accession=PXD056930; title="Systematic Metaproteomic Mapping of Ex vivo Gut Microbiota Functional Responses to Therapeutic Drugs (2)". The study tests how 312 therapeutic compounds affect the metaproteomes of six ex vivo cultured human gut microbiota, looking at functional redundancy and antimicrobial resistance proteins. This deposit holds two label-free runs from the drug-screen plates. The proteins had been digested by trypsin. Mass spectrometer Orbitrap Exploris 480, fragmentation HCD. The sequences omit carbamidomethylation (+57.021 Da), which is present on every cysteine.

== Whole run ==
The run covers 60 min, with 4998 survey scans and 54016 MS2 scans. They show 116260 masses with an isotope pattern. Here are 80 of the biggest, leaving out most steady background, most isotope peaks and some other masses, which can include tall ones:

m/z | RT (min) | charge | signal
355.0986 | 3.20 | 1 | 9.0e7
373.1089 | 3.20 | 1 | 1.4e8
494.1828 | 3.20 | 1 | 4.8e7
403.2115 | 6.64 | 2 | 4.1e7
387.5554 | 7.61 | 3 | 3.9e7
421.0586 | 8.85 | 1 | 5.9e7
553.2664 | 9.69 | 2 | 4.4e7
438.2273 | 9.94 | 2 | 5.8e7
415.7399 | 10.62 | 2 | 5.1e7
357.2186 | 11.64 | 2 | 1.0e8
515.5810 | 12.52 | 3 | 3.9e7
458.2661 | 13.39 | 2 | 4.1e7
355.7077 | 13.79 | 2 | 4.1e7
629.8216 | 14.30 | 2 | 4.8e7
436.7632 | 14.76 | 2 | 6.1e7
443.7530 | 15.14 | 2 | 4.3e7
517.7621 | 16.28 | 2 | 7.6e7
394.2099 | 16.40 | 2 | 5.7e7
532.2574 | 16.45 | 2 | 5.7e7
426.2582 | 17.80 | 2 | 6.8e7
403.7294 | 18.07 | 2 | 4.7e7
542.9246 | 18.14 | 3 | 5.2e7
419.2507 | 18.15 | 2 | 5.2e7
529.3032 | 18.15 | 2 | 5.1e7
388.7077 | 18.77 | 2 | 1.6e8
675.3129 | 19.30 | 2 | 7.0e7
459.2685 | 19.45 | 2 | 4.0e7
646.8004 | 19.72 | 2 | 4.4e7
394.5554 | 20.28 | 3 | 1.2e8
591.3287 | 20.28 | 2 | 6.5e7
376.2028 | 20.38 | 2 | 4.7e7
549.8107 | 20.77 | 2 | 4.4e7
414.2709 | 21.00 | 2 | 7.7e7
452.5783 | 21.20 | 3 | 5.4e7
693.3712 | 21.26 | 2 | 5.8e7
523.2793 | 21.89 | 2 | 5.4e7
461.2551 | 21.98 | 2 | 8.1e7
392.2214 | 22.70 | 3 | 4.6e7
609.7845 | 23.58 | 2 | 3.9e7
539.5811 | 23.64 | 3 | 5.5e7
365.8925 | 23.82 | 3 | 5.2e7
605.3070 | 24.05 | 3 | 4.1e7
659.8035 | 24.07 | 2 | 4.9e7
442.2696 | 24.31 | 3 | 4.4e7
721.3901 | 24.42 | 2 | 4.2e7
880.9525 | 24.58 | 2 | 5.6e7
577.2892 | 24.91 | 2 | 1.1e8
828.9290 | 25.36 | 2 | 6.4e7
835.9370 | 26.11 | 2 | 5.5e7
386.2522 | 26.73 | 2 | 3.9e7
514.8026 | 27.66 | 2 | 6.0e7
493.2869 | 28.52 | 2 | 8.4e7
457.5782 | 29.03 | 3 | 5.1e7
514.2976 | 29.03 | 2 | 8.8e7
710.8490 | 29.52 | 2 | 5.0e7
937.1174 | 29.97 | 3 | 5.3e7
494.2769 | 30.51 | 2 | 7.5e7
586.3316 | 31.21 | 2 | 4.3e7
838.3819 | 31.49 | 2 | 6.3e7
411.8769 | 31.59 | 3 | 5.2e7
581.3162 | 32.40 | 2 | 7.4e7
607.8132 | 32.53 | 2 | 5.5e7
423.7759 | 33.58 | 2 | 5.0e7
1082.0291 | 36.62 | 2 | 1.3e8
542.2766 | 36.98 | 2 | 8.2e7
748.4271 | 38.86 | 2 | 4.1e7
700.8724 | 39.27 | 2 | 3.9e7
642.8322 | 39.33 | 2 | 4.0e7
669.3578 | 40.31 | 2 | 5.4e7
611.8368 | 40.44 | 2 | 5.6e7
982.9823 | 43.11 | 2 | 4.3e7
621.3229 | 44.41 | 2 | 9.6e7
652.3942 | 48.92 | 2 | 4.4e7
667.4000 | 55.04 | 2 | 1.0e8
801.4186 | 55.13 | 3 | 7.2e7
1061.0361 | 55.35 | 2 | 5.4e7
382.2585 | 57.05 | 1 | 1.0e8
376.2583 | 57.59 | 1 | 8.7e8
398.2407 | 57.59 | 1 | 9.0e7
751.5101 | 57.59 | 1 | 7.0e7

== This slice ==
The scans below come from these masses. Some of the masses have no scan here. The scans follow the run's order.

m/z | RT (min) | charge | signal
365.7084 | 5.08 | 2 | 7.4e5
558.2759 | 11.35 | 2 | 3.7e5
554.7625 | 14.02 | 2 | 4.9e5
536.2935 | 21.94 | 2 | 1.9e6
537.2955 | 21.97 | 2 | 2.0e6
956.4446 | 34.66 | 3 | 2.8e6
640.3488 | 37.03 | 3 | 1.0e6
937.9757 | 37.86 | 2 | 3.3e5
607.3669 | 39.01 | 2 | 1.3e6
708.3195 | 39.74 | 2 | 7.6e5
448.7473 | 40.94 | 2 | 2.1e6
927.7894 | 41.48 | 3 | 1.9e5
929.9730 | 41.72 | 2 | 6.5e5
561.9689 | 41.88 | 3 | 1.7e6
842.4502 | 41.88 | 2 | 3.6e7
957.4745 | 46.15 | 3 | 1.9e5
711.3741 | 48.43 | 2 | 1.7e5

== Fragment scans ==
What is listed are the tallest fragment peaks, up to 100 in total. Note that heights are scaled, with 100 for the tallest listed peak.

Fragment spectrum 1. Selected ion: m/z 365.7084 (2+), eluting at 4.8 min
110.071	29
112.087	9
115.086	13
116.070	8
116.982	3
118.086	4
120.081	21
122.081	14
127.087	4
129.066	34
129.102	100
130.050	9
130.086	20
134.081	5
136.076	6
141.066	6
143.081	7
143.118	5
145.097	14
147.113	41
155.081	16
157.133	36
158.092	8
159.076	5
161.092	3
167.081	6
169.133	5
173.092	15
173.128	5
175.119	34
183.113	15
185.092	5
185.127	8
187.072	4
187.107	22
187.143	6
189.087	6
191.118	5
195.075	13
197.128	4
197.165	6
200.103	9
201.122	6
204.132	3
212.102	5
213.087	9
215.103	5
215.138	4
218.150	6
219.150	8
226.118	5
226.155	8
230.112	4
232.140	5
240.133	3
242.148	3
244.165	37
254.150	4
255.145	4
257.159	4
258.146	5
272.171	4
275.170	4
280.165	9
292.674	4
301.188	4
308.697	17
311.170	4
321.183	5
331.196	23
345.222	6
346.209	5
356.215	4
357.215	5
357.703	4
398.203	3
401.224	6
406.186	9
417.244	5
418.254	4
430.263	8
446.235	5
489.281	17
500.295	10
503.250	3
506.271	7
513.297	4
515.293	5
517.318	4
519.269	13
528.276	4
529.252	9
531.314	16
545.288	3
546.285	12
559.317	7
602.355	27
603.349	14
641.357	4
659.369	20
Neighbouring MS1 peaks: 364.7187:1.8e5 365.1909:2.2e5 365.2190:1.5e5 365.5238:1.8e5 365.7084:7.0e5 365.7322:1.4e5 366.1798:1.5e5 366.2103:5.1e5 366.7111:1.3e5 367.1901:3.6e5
Suggested sequence: AGATVSPK (high, 99%)
Marked peaks: y1-H2O at 129.102, y1 at 147.113, y2 at 244.165, b2 at 129.066, y6 at 602.355, y3 at 331.196, y1-NH3 at 130.086, y7 at 659.369, y5 at 531.314, b3 at 200.103, y2-H2O at 226.155, y4 at 430.263, y7-H2O(2+) at 321.183, int(GAT-H2O) at 212.102, y5-H2O(2+) at 257.159, y6-H2O(2+) at 292.674, y7-H2O at 641.357, int(GAT) at 230.112, y5-H2O at 513.297

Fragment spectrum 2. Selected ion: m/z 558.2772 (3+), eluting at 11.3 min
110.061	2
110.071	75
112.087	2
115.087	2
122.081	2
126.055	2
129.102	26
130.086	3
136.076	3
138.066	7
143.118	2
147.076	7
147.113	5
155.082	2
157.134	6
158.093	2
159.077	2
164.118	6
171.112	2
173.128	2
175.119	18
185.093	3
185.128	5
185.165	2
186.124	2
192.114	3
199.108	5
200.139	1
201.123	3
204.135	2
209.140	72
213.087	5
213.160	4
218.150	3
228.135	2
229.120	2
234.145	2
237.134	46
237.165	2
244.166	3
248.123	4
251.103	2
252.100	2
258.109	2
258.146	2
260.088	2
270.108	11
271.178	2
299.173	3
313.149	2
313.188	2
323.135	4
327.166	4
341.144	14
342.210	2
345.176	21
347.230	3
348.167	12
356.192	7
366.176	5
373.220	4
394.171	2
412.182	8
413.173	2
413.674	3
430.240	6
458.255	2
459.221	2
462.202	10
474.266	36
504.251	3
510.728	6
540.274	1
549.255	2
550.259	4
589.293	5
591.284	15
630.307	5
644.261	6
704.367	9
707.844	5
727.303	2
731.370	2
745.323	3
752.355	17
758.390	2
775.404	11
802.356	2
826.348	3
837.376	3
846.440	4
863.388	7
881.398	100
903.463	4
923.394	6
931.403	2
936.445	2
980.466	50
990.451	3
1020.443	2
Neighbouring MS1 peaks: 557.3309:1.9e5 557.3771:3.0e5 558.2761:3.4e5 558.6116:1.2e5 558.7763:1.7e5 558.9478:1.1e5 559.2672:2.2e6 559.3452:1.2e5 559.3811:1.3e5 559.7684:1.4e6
Suggested sequence: no confident match

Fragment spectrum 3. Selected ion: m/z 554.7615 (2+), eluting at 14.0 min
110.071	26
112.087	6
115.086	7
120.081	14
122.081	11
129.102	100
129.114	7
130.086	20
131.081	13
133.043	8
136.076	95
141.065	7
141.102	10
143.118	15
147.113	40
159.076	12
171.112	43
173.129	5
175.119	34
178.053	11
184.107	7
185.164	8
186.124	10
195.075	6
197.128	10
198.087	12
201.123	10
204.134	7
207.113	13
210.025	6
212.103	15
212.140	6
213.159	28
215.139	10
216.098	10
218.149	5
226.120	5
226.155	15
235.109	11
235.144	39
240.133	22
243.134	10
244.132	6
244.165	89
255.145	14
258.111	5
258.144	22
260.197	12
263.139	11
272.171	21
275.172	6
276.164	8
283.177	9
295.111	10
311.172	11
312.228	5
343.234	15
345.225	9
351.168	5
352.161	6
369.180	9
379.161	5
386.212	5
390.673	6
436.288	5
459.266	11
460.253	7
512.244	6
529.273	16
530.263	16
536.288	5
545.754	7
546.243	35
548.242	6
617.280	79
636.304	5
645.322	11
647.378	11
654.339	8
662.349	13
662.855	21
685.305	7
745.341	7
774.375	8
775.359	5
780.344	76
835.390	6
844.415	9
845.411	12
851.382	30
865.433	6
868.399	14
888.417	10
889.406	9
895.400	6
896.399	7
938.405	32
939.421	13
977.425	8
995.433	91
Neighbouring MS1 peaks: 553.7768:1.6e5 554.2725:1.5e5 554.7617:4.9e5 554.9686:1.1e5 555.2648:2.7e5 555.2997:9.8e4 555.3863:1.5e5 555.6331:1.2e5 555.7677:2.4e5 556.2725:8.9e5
Suggested sequence: IGSAYACNPR (high, 99%)
Marked peaks: Imm-Y at 136.076, y9 at 995.433, y5 at 617.280, y6 at 780.344, b2 at 171.112, y4 at 546.243, y1 at 175.119, y8 at 938.405, y7 at 851.382, b3-H2O at 240.133, b3 at 258.144, y2 at 272.171, a2 at 143.118, y2-NH3 at 255.145, int(GSA-H2O) at 198.087, b4-H2O at 311.172, int(GSA) at 216.098, y9-H2O at 977.425, Imm-C(cam) at 133.043, Imm-R at 129.114, p-H2O(2+) at 545.754, Imm-R-NH3 at 112.087, y6(2+) at 390.673, y3 at 386.212, int(GSAY) at 379.161

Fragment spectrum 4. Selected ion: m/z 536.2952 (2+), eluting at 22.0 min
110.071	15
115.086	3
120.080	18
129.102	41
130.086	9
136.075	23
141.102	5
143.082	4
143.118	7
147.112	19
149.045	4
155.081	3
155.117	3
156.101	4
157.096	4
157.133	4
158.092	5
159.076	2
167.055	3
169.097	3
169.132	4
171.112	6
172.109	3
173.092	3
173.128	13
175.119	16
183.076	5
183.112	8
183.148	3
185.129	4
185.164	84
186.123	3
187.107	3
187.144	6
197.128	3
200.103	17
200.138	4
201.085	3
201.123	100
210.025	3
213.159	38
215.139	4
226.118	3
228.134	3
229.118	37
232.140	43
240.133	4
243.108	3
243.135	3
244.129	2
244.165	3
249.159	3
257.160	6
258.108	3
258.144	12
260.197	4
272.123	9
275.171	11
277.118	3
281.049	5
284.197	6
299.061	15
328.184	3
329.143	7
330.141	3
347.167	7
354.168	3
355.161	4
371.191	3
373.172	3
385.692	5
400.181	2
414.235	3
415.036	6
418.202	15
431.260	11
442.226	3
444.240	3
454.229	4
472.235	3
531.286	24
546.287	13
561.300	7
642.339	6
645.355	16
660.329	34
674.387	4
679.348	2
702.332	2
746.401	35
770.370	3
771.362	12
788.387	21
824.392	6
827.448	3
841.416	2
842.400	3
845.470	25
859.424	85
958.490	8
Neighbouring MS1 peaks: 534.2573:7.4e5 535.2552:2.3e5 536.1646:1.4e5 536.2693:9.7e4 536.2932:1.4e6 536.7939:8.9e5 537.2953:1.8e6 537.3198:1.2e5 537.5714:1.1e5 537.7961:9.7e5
Suggested sequence: LVAQELADGR (high, 99%)
Marked peaks: y8 at 859.424, a2 at 185.164, y2 at 232.140, b2 at 213.159, y6 at 660.329, y5 at 531.286, y7 at 788.387, y1 at 175.119, y4 at 418.202, y7-NH3 at 771.362, y9 at 958.490, int(AQE) at 329.143, y3 at 347.167, b3 at 284.197, y7-H2O(2+) at 385.692, y1-NH3 at 158.092, y8-NH3 at 842.400, y7-H2O at 770.370, int(QEL) at 371.191, int(AQEL) at 442.226, y3-NH3 at 330.141, y8-H2O at 841.416

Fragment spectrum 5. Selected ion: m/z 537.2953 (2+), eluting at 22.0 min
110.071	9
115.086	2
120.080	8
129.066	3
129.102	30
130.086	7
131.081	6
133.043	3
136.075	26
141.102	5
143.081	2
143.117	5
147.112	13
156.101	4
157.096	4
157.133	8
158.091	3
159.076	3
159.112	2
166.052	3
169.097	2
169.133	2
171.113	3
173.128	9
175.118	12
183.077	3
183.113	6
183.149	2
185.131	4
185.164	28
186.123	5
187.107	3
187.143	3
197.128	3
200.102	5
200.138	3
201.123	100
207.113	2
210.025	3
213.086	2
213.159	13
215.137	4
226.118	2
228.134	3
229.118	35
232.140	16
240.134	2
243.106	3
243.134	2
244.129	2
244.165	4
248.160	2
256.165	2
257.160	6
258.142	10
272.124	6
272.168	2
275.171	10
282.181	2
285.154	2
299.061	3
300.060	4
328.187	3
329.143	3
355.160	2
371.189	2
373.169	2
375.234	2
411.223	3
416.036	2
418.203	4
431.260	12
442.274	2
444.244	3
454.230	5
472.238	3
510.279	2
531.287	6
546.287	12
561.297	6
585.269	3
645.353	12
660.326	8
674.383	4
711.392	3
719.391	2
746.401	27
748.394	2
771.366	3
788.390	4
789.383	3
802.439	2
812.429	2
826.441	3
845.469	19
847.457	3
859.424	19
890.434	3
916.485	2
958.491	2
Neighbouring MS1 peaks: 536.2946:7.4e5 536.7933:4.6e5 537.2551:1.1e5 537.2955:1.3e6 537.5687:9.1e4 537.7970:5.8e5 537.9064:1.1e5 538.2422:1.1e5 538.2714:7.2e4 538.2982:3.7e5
Suggested sequence: LVAQELADGR via the M+2 peak (high, 99%)
Marked peaks: a2 at 185.164, y8 at 859.424, y2 at 232.140, b2 at 213.159, y1 at 175.118, y6 at 660.326, y5 at 531.287, y4 at 418.203, y7 at 788.390, y1-NH3 at 158.091, y7-NH3 at 771.366, y9 at 958.491

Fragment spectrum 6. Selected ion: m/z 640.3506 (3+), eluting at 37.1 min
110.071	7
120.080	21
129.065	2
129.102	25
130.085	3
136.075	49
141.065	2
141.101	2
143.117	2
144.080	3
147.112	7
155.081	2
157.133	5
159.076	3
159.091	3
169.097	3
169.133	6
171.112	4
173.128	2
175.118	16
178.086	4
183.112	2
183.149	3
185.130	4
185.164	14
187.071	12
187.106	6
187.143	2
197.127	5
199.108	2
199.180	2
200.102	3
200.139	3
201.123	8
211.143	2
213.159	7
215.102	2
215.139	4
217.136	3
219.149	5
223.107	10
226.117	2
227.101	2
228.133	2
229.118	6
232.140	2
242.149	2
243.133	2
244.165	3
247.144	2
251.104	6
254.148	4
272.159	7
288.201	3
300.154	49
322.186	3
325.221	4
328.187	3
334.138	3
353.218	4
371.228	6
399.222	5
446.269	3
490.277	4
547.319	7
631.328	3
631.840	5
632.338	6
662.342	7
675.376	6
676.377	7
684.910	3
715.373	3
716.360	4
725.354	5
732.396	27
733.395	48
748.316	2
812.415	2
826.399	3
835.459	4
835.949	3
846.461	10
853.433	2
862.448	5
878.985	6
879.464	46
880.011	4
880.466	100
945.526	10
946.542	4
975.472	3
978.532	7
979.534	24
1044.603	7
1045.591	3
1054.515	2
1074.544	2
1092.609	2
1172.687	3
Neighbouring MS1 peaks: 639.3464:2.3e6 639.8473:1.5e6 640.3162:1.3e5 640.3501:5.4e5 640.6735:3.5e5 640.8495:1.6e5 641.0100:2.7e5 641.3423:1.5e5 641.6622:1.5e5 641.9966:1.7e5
Suggested sequence: YSNGEPVKVVIADTTIGR (fairly high, 90%)
Marked peaks: Imm-Y at 136.075, y7 at 733.395, y1 at 175.118, y9 at 945.526, y8 at 846.461, a2 at 223.107, y6 at 662.342, int(TIG) at 272.159, y5 at 547.319, y10 at 1044.603, b2 at 251.104, int(TIG-H2O) at 254.148, y7-NH3 at 716.360, int(PVK) at 325.221, y11 at 1172.687, y13(2+) at 684.910, y7-H2O at 715.373, y4 at 446.269, y2 at 232.140
Apparently also in the isolation window: ADLVFGSNSVLR, charge 2, m/z 639.35; its peaks: b2 at 187.071, y2 at 288.201, b3 at 300.154, b4 at 399.222, y6 at 675.376, y7 at 732.396, y8 at 879.464, y9 at 978.532

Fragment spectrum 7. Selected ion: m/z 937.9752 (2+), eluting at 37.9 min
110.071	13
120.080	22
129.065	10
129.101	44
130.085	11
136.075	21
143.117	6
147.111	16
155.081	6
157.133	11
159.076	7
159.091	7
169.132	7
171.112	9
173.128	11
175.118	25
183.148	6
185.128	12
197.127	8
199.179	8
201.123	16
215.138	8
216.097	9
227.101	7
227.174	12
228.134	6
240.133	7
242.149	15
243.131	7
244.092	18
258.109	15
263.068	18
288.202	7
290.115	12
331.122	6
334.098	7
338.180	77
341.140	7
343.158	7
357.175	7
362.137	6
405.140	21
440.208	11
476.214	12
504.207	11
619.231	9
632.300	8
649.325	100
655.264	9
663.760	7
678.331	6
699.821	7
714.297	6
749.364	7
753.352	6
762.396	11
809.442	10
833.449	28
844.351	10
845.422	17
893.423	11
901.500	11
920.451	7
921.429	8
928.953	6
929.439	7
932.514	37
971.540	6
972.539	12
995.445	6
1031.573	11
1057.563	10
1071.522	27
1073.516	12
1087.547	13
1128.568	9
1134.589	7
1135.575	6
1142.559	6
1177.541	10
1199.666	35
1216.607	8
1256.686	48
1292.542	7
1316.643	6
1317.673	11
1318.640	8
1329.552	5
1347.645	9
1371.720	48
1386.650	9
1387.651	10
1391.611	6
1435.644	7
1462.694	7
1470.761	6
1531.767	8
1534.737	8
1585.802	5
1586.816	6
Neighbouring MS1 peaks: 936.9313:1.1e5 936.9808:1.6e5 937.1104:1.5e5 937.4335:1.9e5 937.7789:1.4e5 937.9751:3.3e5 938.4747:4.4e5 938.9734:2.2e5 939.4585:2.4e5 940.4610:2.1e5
Suggested sequence: AAM(ox)DVDGPAVVAIPVDYR (fairly high, 90%)
Marked peaks: y5 at 649.325, y2 at 338.180, y13 at 1371.720, y12 at 1256.686, y8 at 932.514, y11 at 1199.666, y7 at 833.449, y1 at 175.118, b4 at 405.140, Imm-Y at 136.075, a5 at 476.214, b3 at 290.115, b5 at 504.207, b5-CH4SO at 440.208, y9 at 1031.573, b9 at 844.351, b6 at 619.231, y5-NH3 at 632.300, p-NH3(2+) at 929.439, b4-CH4SO at 341.140, int(M(ox)DV) at 362.137, p-H2O(2+) at 928.953, y15 iso1 at 1586.816, y15 at 1585.802

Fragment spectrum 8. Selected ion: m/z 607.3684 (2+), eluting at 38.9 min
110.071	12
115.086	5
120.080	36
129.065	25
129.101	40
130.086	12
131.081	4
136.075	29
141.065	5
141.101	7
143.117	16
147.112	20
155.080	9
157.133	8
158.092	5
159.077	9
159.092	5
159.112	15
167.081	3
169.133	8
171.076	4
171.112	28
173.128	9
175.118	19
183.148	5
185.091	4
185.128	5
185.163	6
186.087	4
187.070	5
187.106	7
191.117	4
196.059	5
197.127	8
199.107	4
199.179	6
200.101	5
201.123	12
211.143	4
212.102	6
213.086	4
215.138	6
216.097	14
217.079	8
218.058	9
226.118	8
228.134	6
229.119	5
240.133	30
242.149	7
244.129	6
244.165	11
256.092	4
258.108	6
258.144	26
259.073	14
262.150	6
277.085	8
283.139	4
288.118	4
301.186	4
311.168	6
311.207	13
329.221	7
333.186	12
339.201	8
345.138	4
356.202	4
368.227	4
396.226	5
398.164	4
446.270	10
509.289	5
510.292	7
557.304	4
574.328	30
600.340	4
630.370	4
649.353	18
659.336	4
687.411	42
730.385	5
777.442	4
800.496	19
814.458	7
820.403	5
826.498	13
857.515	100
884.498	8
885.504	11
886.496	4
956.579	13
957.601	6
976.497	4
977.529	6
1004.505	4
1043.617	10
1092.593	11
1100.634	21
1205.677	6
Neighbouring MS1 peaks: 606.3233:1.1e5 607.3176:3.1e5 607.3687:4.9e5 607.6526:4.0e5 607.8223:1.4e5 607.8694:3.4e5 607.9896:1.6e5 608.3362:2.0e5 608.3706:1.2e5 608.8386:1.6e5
Suggested sequence: LGSVGLIQLASR (high, 99%)
Marked peaks: y8 at 857.515, y6 at 687.411, b3-H2O at 240.133, y5 at 574.328, b2 at 171.112, b3 at 258.144, y11 at 1100.634, y7 at 800.496, y1 at 175.118, a2 at 143.117, y9 at 956.579, y3 at 333.186, y4 at 446.270, y10 at 1043.617, b4-H2O at 339.201, int(GSV-H2O) at 226.118, y2 at 262.150, int(GSV) at 244.129, y1-NH3 at 158.092, b5-H2O at 396.226, y5-NH3 at 557.304
Apparently also in the isolation window: AGAGTDAAIDSLKPYLEK, charge 3, m/z 607.32; its peaks: b2 at 129.065, y1 at 147.112, b3 at 200.101, y5 at 649.353, y6 at 777.442, y9 at 1092.593, y10 at 1205.677

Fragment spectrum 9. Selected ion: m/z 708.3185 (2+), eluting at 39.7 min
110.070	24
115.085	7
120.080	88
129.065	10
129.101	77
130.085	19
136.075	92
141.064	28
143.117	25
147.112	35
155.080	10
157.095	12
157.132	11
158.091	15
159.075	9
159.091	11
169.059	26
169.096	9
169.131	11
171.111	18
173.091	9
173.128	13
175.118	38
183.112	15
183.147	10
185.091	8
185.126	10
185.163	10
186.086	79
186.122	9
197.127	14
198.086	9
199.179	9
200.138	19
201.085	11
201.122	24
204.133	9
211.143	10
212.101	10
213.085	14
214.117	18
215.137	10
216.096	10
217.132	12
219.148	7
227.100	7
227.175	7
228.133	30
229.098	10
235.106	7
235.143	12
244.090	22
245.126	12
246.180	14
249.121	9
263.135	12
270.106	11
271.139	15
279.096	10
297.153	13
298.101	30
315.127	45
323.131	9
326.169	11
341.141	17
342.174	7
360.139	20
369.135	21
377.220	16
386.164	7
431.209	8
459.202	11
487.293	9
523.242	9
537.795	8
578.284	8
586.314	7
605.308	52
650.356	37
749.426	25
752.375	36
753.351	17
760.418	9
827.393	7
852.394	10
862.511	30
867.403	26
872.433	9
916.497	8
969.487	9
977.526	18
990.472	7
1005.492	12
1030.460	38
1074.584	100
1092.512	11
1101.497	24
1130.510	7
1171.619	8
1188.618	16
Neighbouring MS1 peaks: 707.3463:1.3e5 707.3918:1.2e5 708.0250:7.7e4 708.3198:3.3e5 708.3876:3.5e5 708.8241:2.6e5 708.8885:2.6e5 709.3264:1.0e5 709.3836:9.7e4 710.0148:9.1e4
Suggested sequence: ANEAYDFPMMVK (high, 99%)
Marked peaks: Imm-Y at 136.075, Imm-F at 120.080, b2 at 186.086, y1-H2O at 129.101, y5 at 605.308, b3 at 315.127, y8 at 1030.460, y6 at 752.375, y1 at 147.112, b3-NH3 at 298.101, b2-NH3 at 169.059, y7 at 867.403, y9 at 1101.497, b4-NH3 at 369.135, int(PMM) at 360.139, y1-NH3 at 130.085, y3 at 377.220, a2 at 158.091, y2 at 246.180, b4 at 386.164
Apparently also in the isolation window: AGVNPDLVYQAIR, charge 2, m/z 708.39; its peaks: b2 at 129.065, y1 at 175.118, b3 at 228.133, b4 at 342.174, y4 at 487.293, y5 at 650.356, y6 at 749.426, y7 at 862.511, y9 at 1074.584

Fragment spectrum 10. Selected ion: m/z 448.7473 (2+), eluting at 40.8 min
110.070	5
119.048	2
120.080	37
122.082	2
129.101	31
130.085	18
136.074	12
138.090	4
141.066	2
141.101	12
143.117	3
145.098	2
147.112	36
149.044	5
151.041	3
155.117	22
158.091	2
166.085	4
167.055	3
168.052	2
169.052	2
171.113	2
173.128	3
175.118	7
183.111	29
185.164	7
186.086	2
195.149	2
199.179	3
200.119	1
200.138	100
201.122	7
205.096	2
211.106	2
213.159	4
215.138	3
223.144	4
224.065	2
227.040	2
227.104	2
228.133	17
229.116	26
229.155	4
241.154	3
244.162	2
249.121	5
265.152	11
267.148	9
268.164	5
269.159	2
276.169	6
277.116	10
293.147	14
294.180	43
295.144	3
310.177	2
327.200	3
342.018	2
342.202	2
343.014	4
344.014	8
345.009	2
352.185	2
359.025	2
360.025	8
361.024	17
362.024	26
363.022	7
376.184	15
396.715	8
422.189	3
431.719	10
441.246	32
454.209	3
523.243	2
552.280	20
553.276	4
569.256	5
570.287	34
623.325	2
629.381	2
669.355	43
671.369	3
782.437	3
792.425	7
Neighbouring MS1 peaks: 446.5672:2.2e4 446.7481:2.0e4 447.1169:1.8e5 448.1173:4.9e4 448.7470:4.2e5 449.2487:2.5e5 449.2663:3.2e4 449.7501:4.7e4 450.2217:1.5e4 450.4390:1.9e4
Suggested sequence: NLVEFFK (high, 99%)
Marked peaks: a2 at 200.138, y5 at 669.355, y2 at 294.180, Imm-F at 120.080, y1 at 147.112, y4 at 570.287, y3 at 441.246, y1-H2O at 129.101, int(VE) at 229.116, y4-H2O at 552.280, y1-NH3 at 130.085, b2 at 228.133, int(VEF) at 376.184, int(EF) at 277.116, int(FF-CO) at 267.148, int(VE-CO) at 201.122, int(LV-CO) at 185.164, y2-H2O at 276.169, int(EF-CO) at 249.121, int(LV) at 213.159, y6 at 782.437, b3 at 327.200, int(FF) at 295.144, b2-NH3 at 211.106, b3-NH3 at 310.177, int(LVE) at 342.202

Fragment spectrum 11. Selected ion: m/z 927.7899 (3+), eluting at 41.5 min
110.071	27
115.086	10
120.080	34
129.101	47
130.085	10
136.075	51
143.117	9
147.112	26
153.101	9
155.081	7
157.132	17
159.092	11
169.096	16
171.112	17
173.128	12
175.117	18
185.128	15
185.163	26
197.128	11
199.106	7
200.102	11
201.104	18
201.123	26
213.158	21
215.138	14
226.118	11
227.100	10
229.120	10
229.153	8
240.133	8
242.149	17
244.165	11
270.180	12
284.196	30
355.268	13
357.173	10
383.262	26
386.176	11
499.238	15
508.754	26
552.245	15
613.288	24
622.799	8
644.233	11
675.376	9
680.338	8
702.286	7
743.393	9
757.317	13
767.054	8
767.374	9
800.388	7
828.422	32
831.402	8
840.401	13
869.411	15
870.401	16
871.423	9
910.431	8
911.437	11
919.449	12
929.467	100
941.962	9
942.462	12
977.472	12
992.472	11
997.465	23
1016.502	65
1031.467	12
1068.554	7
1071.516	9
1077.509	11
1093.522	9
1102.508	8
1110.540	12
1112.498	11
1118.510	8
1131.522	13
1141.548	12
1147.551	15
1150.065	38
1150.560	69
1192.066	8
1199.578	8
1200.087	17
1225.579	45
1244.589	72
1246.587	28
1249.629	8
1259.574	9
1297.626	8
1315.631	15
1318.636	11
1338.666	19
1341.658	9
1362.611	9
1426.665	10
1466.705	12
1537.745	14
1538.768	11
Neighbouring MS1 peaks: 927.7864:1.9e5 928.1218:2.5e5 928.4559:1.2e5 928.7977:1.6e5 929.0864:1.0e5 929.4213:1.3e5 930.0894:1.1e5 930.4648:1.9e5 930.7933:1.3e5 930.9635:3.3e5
Suggested sequence: FTHPVTGEQLDIQAPMPEDCAALLK (high, 99%)
Marked peaks: y11 at 1244.589, y21(2+) iso1 at 1150.560, y9 at 1016.502, y1-H2O at 129.101, b11 at 1225.579, y21(2+) at 1150.065, Imm-F at 120.080, Imm-H at 110.071, y9(2+) at 508.754, y1 at 147.112, b11(2+) at 613.288, b9 at 997.465, b12 at 1338.666, b9(2+) at 499.238, b8 at 869.411, y10 at 1147.551, y12 at 1315.631, b14 at 1537.745, y3-H2O at 355.268, y21-NH3(2+) at 1141.548, y8 at 919.449, b13 at 1466.705, b10 at 1110.540, y14-H2O at 1538.768, int(PEDCAA) at 644.233, b3 at 386.176, int(QLD) at 357.173, y1-NH3 at 130.085, y13-NH3 at 1426.665, b10-NH3 at 1093.522, y6 at 675.376, y11(2+) at 622.799, y12-H2O at 1297.626

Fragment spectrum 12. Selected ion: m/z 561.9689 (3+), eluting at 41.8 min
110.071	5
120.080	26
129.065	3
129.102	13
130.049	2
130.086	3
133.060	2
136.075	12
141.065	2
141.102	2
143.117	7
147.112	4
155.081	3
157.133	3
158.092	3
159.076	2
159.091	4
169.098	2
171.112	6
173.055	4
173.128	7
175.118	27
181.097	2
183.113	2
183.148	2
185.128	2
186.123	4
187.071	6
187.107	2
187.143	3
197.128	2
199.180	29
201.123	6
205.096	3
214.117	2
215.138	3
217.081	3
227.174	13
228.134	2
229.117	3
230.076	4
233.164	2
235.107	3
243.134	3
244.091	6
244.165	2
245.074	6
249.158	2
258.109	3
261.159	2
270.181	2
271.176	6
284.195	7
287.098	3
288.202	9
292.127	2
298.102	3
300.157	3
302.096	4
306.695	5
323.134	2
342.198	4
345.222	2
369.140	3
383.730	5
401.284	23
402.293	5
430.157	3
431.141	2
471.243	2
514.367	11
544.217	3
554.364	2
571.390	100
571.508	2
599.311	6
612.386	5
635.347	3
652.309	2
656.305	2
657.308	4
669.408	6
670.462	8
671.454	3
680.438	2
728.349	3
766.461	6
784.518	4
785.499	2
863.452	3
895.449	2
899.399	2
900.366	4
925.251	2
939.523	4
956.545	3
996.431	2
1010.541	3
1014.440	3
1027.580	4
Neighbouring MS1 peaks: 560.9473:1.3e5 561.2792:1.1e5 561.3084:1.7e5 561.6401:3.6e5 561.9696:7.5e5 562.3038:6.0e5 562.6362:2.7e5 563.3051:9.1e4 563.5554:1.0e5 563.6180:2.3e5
Suggested sequence: LLDQ(deam)GEAGDNVGLLLR (high, 98%)
Marked peaks: y5 at 571.390, a2 at 199.180, y1 at 175.118, y3 at 401.284, b2 at 227.174, y4 at 514.367, y2 at 288.202, y6 at 670.462, int(GL-CO) at 143.117, int(GLL) at 284.195, y2-NH3 at 271.176, int(AGD) at 244.091, int(Q(deam)G) at 187.071, int(GL) at 171.112, int(DQ(deam)) at 245.074, int(LD-CO) at 201.123, b3 at 342.198, int(NV-CO) at 186.123, y7 at 784.518, y10 at 1027.580, y9-NH3 at 939.523, int(DQ(deam)G) at 302.096, int(DN) at 230.076, int(GD) at 173.055, b6 at 657.308, int(GEA) at 258.109, y9 at 956.545, y1-NH3 at 158.092, int(LD) at 229.117, b10 at 1014.440, int(AG) at 129.065, int(GDN) at 287.098, int(DQ(deam)-CO) at 217.081, b7 at 728.349, int(Q(deam)G-CO) at 159.076, int(DQ(deam)GE) at 431.141, y5-NH3 at 554.364, int(NV) at 214.117, b10-H2O at 996.431, b4 at 471.243, int(VGL) at 270.181

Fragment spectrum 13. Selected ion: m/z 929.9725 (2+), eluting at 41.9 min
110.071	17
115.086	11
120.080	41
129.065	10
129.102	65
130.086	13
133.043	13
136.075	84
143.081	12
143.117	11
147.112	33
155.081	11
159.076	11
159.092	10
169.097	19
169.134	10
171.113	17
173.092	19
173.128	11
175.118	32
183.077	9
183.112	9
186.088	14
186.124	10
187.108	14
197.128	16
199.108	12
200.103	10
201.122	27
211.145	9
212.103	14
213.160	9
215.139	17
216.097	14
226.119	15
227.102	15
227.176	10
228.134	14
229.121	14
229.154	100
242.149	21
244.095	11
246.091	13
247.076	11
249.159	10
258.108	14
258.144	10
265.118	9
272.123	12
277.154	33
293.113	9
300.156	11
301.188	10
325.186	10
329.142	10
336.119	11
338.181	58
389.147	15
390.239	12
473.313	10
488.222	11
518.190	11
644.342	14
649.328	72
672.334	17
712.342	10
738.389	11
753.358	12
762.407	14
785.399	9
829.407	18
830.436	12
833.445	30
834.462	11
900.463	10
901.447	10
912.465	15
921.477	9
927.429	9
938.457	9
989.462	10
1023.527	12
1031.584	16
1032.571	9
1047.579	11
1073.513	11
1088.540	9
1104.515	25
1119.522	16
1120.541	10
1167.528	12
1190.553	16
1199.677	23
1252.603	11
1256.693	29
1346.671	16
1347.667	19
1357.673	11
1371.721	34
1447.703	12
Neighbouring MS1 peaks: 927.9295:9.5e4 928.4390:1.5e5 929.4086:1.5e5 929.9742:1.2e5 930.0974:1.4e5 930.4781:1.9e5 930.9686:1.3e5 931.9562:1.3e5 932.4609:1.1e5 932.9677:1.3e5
Relative to scan 7, the neutral mass is about 16.01 Da lighter. The peaks in common include that scan's y1, y2, y5, y7, y9, y11, y12 and y13.
Suggested sequence: AAMDVDGPAVVAIPVDYR (high, 99%)
Marked peaks: Imm-Y at 136.075, y5 at 649.328, y2 at 338.181, y13 at 1371.721, y1 at 175.118, y7 at 833.445, y12 at 1256.693, y11 at 1199.677, y9 at 1031.584, b4 at 389.147, int(GPA) at 226.119, y6 at 762.407, int(VDG) at 272.123, b2 at 143.081, b5 at 488.222, a2 at 115.086, int(GPAV) at 325.186, b10 at 927.429

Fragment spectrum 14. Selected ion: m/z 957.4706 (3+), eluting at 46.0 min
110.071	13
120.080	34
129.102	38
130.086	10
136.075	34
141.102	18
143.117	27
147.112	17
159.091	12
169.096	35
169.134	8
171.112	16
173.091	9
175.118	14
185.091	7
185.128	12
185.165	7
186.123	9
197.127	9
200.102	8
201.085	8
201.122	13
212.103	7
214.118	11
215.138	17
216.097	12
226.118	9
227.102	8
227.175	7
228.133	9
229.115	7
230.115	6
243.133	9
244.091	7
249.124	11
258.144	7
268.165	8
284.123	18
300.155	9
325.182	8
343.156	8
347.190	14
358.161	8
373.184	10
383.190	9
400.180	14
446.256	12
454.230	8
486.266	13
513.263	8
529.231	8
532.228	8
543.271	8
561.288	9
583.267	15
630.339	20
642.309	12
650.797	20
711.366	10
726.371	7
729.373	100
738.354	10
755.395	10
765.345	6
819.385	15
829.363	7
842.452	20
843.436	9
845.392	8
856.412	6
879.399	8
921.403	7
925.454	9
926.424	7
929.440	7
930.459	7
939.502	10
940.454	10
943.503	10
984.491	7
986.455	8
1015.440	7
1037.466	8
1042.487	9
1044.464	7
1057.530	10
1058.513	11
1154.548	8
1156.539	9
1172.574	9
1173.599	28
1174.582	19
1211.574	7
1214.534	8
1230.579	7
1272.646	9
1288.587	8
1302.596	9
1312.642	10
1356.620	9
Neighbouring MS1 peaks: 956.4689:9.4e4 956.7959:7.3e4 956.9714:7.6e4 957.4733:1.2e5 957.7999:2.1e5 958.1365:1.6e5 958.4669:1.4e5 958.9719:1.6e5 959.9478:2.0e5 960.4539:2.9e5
Suggested sequence: GLPAFGIYGHDVQDLDDNTIPADVAEK (fairly high, 90%)
Marked peaks: y7 at 729.373, y1-H2O at 129.102, Imm-Y at 136.075, Imm-F at 120.080, a2 at 143.117, y8 at 842.452, int(PAD) at 284.123, y1 at 147.112, b2 at 171.112, int(PADVAE) at 583.267, y3 at 347.190, b5 at 486.266, Imm-H at 110.071, y4 at 446.256, y1-NH3 at 130.086, int(PAFG) at 373.184, y9 at 943.503, y10 at 1057.530, y7-H2O at 711.366, int(PADV) at 383.190, int(VAE) at 300.155, y11 at 1172.574, y5 at 561.288, y11-H2O at 1154.548, b3 at 268.165, y5-H2O at 543.271, int(DVQ) at 343.156, int(PADVA) at 454.230, y17(2+) at 929.440, y2-H2O at 258.144

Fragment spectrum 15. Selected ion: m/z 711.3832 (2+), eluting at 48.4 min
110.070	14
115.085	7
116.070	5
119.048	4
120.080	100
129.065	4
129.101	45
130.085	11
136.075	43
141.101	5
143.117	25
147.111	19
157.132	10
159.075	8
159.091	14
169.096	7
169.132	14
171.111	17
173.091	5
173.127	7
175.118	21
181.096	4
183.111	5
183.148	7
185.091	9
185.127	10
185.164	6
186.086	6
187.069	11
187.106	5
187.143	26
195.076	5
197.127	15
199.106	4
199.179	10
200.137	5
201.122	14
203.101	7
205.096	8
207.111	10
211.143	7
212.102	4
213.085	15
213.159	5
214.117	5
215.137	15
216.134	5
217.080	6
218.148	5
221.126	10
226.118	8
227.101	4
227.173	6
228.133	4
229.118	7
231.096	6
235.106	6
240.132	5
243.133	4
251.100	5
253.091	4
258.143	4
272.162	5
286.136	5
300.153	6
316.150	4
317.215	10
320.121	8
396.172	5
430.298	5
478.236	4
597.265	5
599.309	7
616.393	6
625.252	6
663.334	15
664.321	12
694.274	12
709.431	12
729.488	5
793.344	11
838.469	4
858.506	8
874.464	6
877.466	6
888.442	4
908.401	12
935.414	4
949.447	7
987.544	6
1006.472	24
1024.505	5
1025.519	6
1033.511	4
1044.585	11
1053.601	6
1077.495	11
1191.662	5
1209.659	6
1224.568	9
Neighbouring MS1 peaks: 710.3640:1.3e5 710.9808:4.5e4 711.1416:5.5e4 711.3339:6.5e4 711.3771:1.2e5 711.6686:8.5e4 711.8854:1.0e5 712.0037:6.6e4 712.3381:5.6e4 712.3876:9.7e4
Suggested sequence: ETFGEELSVIGLK (high, 99%)
Marked peaks: Imm-F at 120.080, y1-H2O at 129.101, y1 at 147.111, b2-H2O at 213.085, y1-NH3 at 130.085, y10 at 1044.585, y3 at 317.215, a2 at 203.101, y6 at 616.393, b2 at 231.096, y7 at 729.488, y11 at 1191.662, y4 at 430.298

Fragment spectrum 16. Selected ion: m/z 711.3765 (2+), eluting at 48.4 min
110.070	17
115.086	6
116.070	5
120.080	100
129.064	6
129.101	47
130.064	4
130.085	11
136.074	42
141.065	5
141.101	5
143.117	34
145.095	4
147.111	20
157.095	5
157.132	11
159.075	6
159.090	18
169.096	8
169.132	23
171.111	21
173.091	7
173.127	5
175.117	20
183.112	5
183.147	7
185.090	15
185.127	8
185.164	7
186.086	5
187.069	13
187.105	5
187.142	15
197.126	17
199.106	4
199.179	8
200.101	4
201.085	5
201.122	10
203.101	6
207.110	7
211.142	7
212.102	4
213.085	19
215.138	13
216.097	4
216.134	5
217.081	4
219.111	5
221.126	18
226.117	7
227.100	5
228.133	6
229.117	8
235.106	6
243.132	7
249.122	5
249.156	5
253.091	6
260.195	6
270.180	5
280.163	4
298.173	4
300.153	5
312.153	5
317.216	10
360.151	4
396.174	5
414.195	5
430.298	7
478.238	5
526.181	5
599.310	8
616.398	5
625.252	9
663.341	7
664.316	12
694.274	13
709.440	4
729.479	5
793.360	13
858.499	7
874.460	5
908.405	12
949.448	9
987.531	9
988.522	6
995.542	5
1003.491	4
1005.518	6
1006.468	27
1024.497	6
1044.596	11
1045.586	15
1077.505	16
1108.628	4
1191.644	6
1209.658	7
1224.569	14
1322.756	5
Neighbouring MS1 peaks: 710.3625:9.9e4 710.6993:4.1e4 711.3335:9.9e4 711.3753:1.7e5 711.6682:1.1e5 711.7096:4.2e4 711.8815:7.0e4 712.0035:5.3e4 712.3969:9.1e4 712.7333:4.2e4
Same precursor as scan 15 and at about the same time. The peaks in common include that scan's y1, y3, y4, y6, y7, y10 and y11.
Suggested sequence: ETFGEELSVIGLK (high, 99%)
Marked peaks: Imm-F at 120.080, y1-H2O at 129.101, y1 at 147.111, b2-H2O at 213.085, y10 at 1044.596, y1-NH3 at 130.085, y3 at 317.216, y4 at 430.298, a2 at 203.101, y2 at 260.195, y11 at 1191.644, y7 at 729.479, y6 at 616.398, int(VIG) at 270.180, b3-H2O at 360.151
Apparently also in the isolation window: DAIPTQSVLTITSNVVYGKK, charge 3, m/z 712.07; its peaks: b2 at 187.069, b3 at 300.153, y9 at 995.542, y10 at 1108.628, y12 at 1322.756

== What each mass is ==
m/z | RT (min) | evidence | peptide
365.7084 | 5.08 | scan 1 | AGATVSPK
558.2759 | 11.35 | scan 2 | not assigned
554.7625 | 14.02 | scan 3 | IGSAYACNPR
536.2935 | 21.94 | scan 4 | LVAQELADGR
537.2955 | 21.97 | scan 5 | LVAQELADGR via the M+2 peak
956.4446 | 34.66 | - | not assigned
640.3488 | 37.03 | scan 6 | YSNGEPVKVVIADTTIGR
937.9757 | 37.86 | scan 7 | AAM(ox)DVDGPAVVAIPVDYR
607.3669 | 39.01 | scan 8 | LGSVGLIQLASR
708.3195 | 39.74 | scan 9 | ANEAYDFPMMVK
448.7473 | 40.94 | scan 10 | NLVEFFK
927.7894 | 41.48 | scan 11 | FTHPVTGEQLDIQAPMPEDCAALLK
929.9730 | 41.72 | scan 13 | AAMDVDGPAVVAIPVDYR
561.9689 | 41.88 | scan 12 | LLDQ(deam)GEAGDNVGLLLR
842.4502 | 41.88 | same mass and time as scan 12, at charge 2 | LLDQ(deam)GEAGDNVGLLLR
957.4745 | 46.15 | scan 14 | GLPAFGIYGHDVQDLDDNTIPADVAEK
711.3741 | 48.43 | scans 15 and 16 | ETFGEELSVIGLK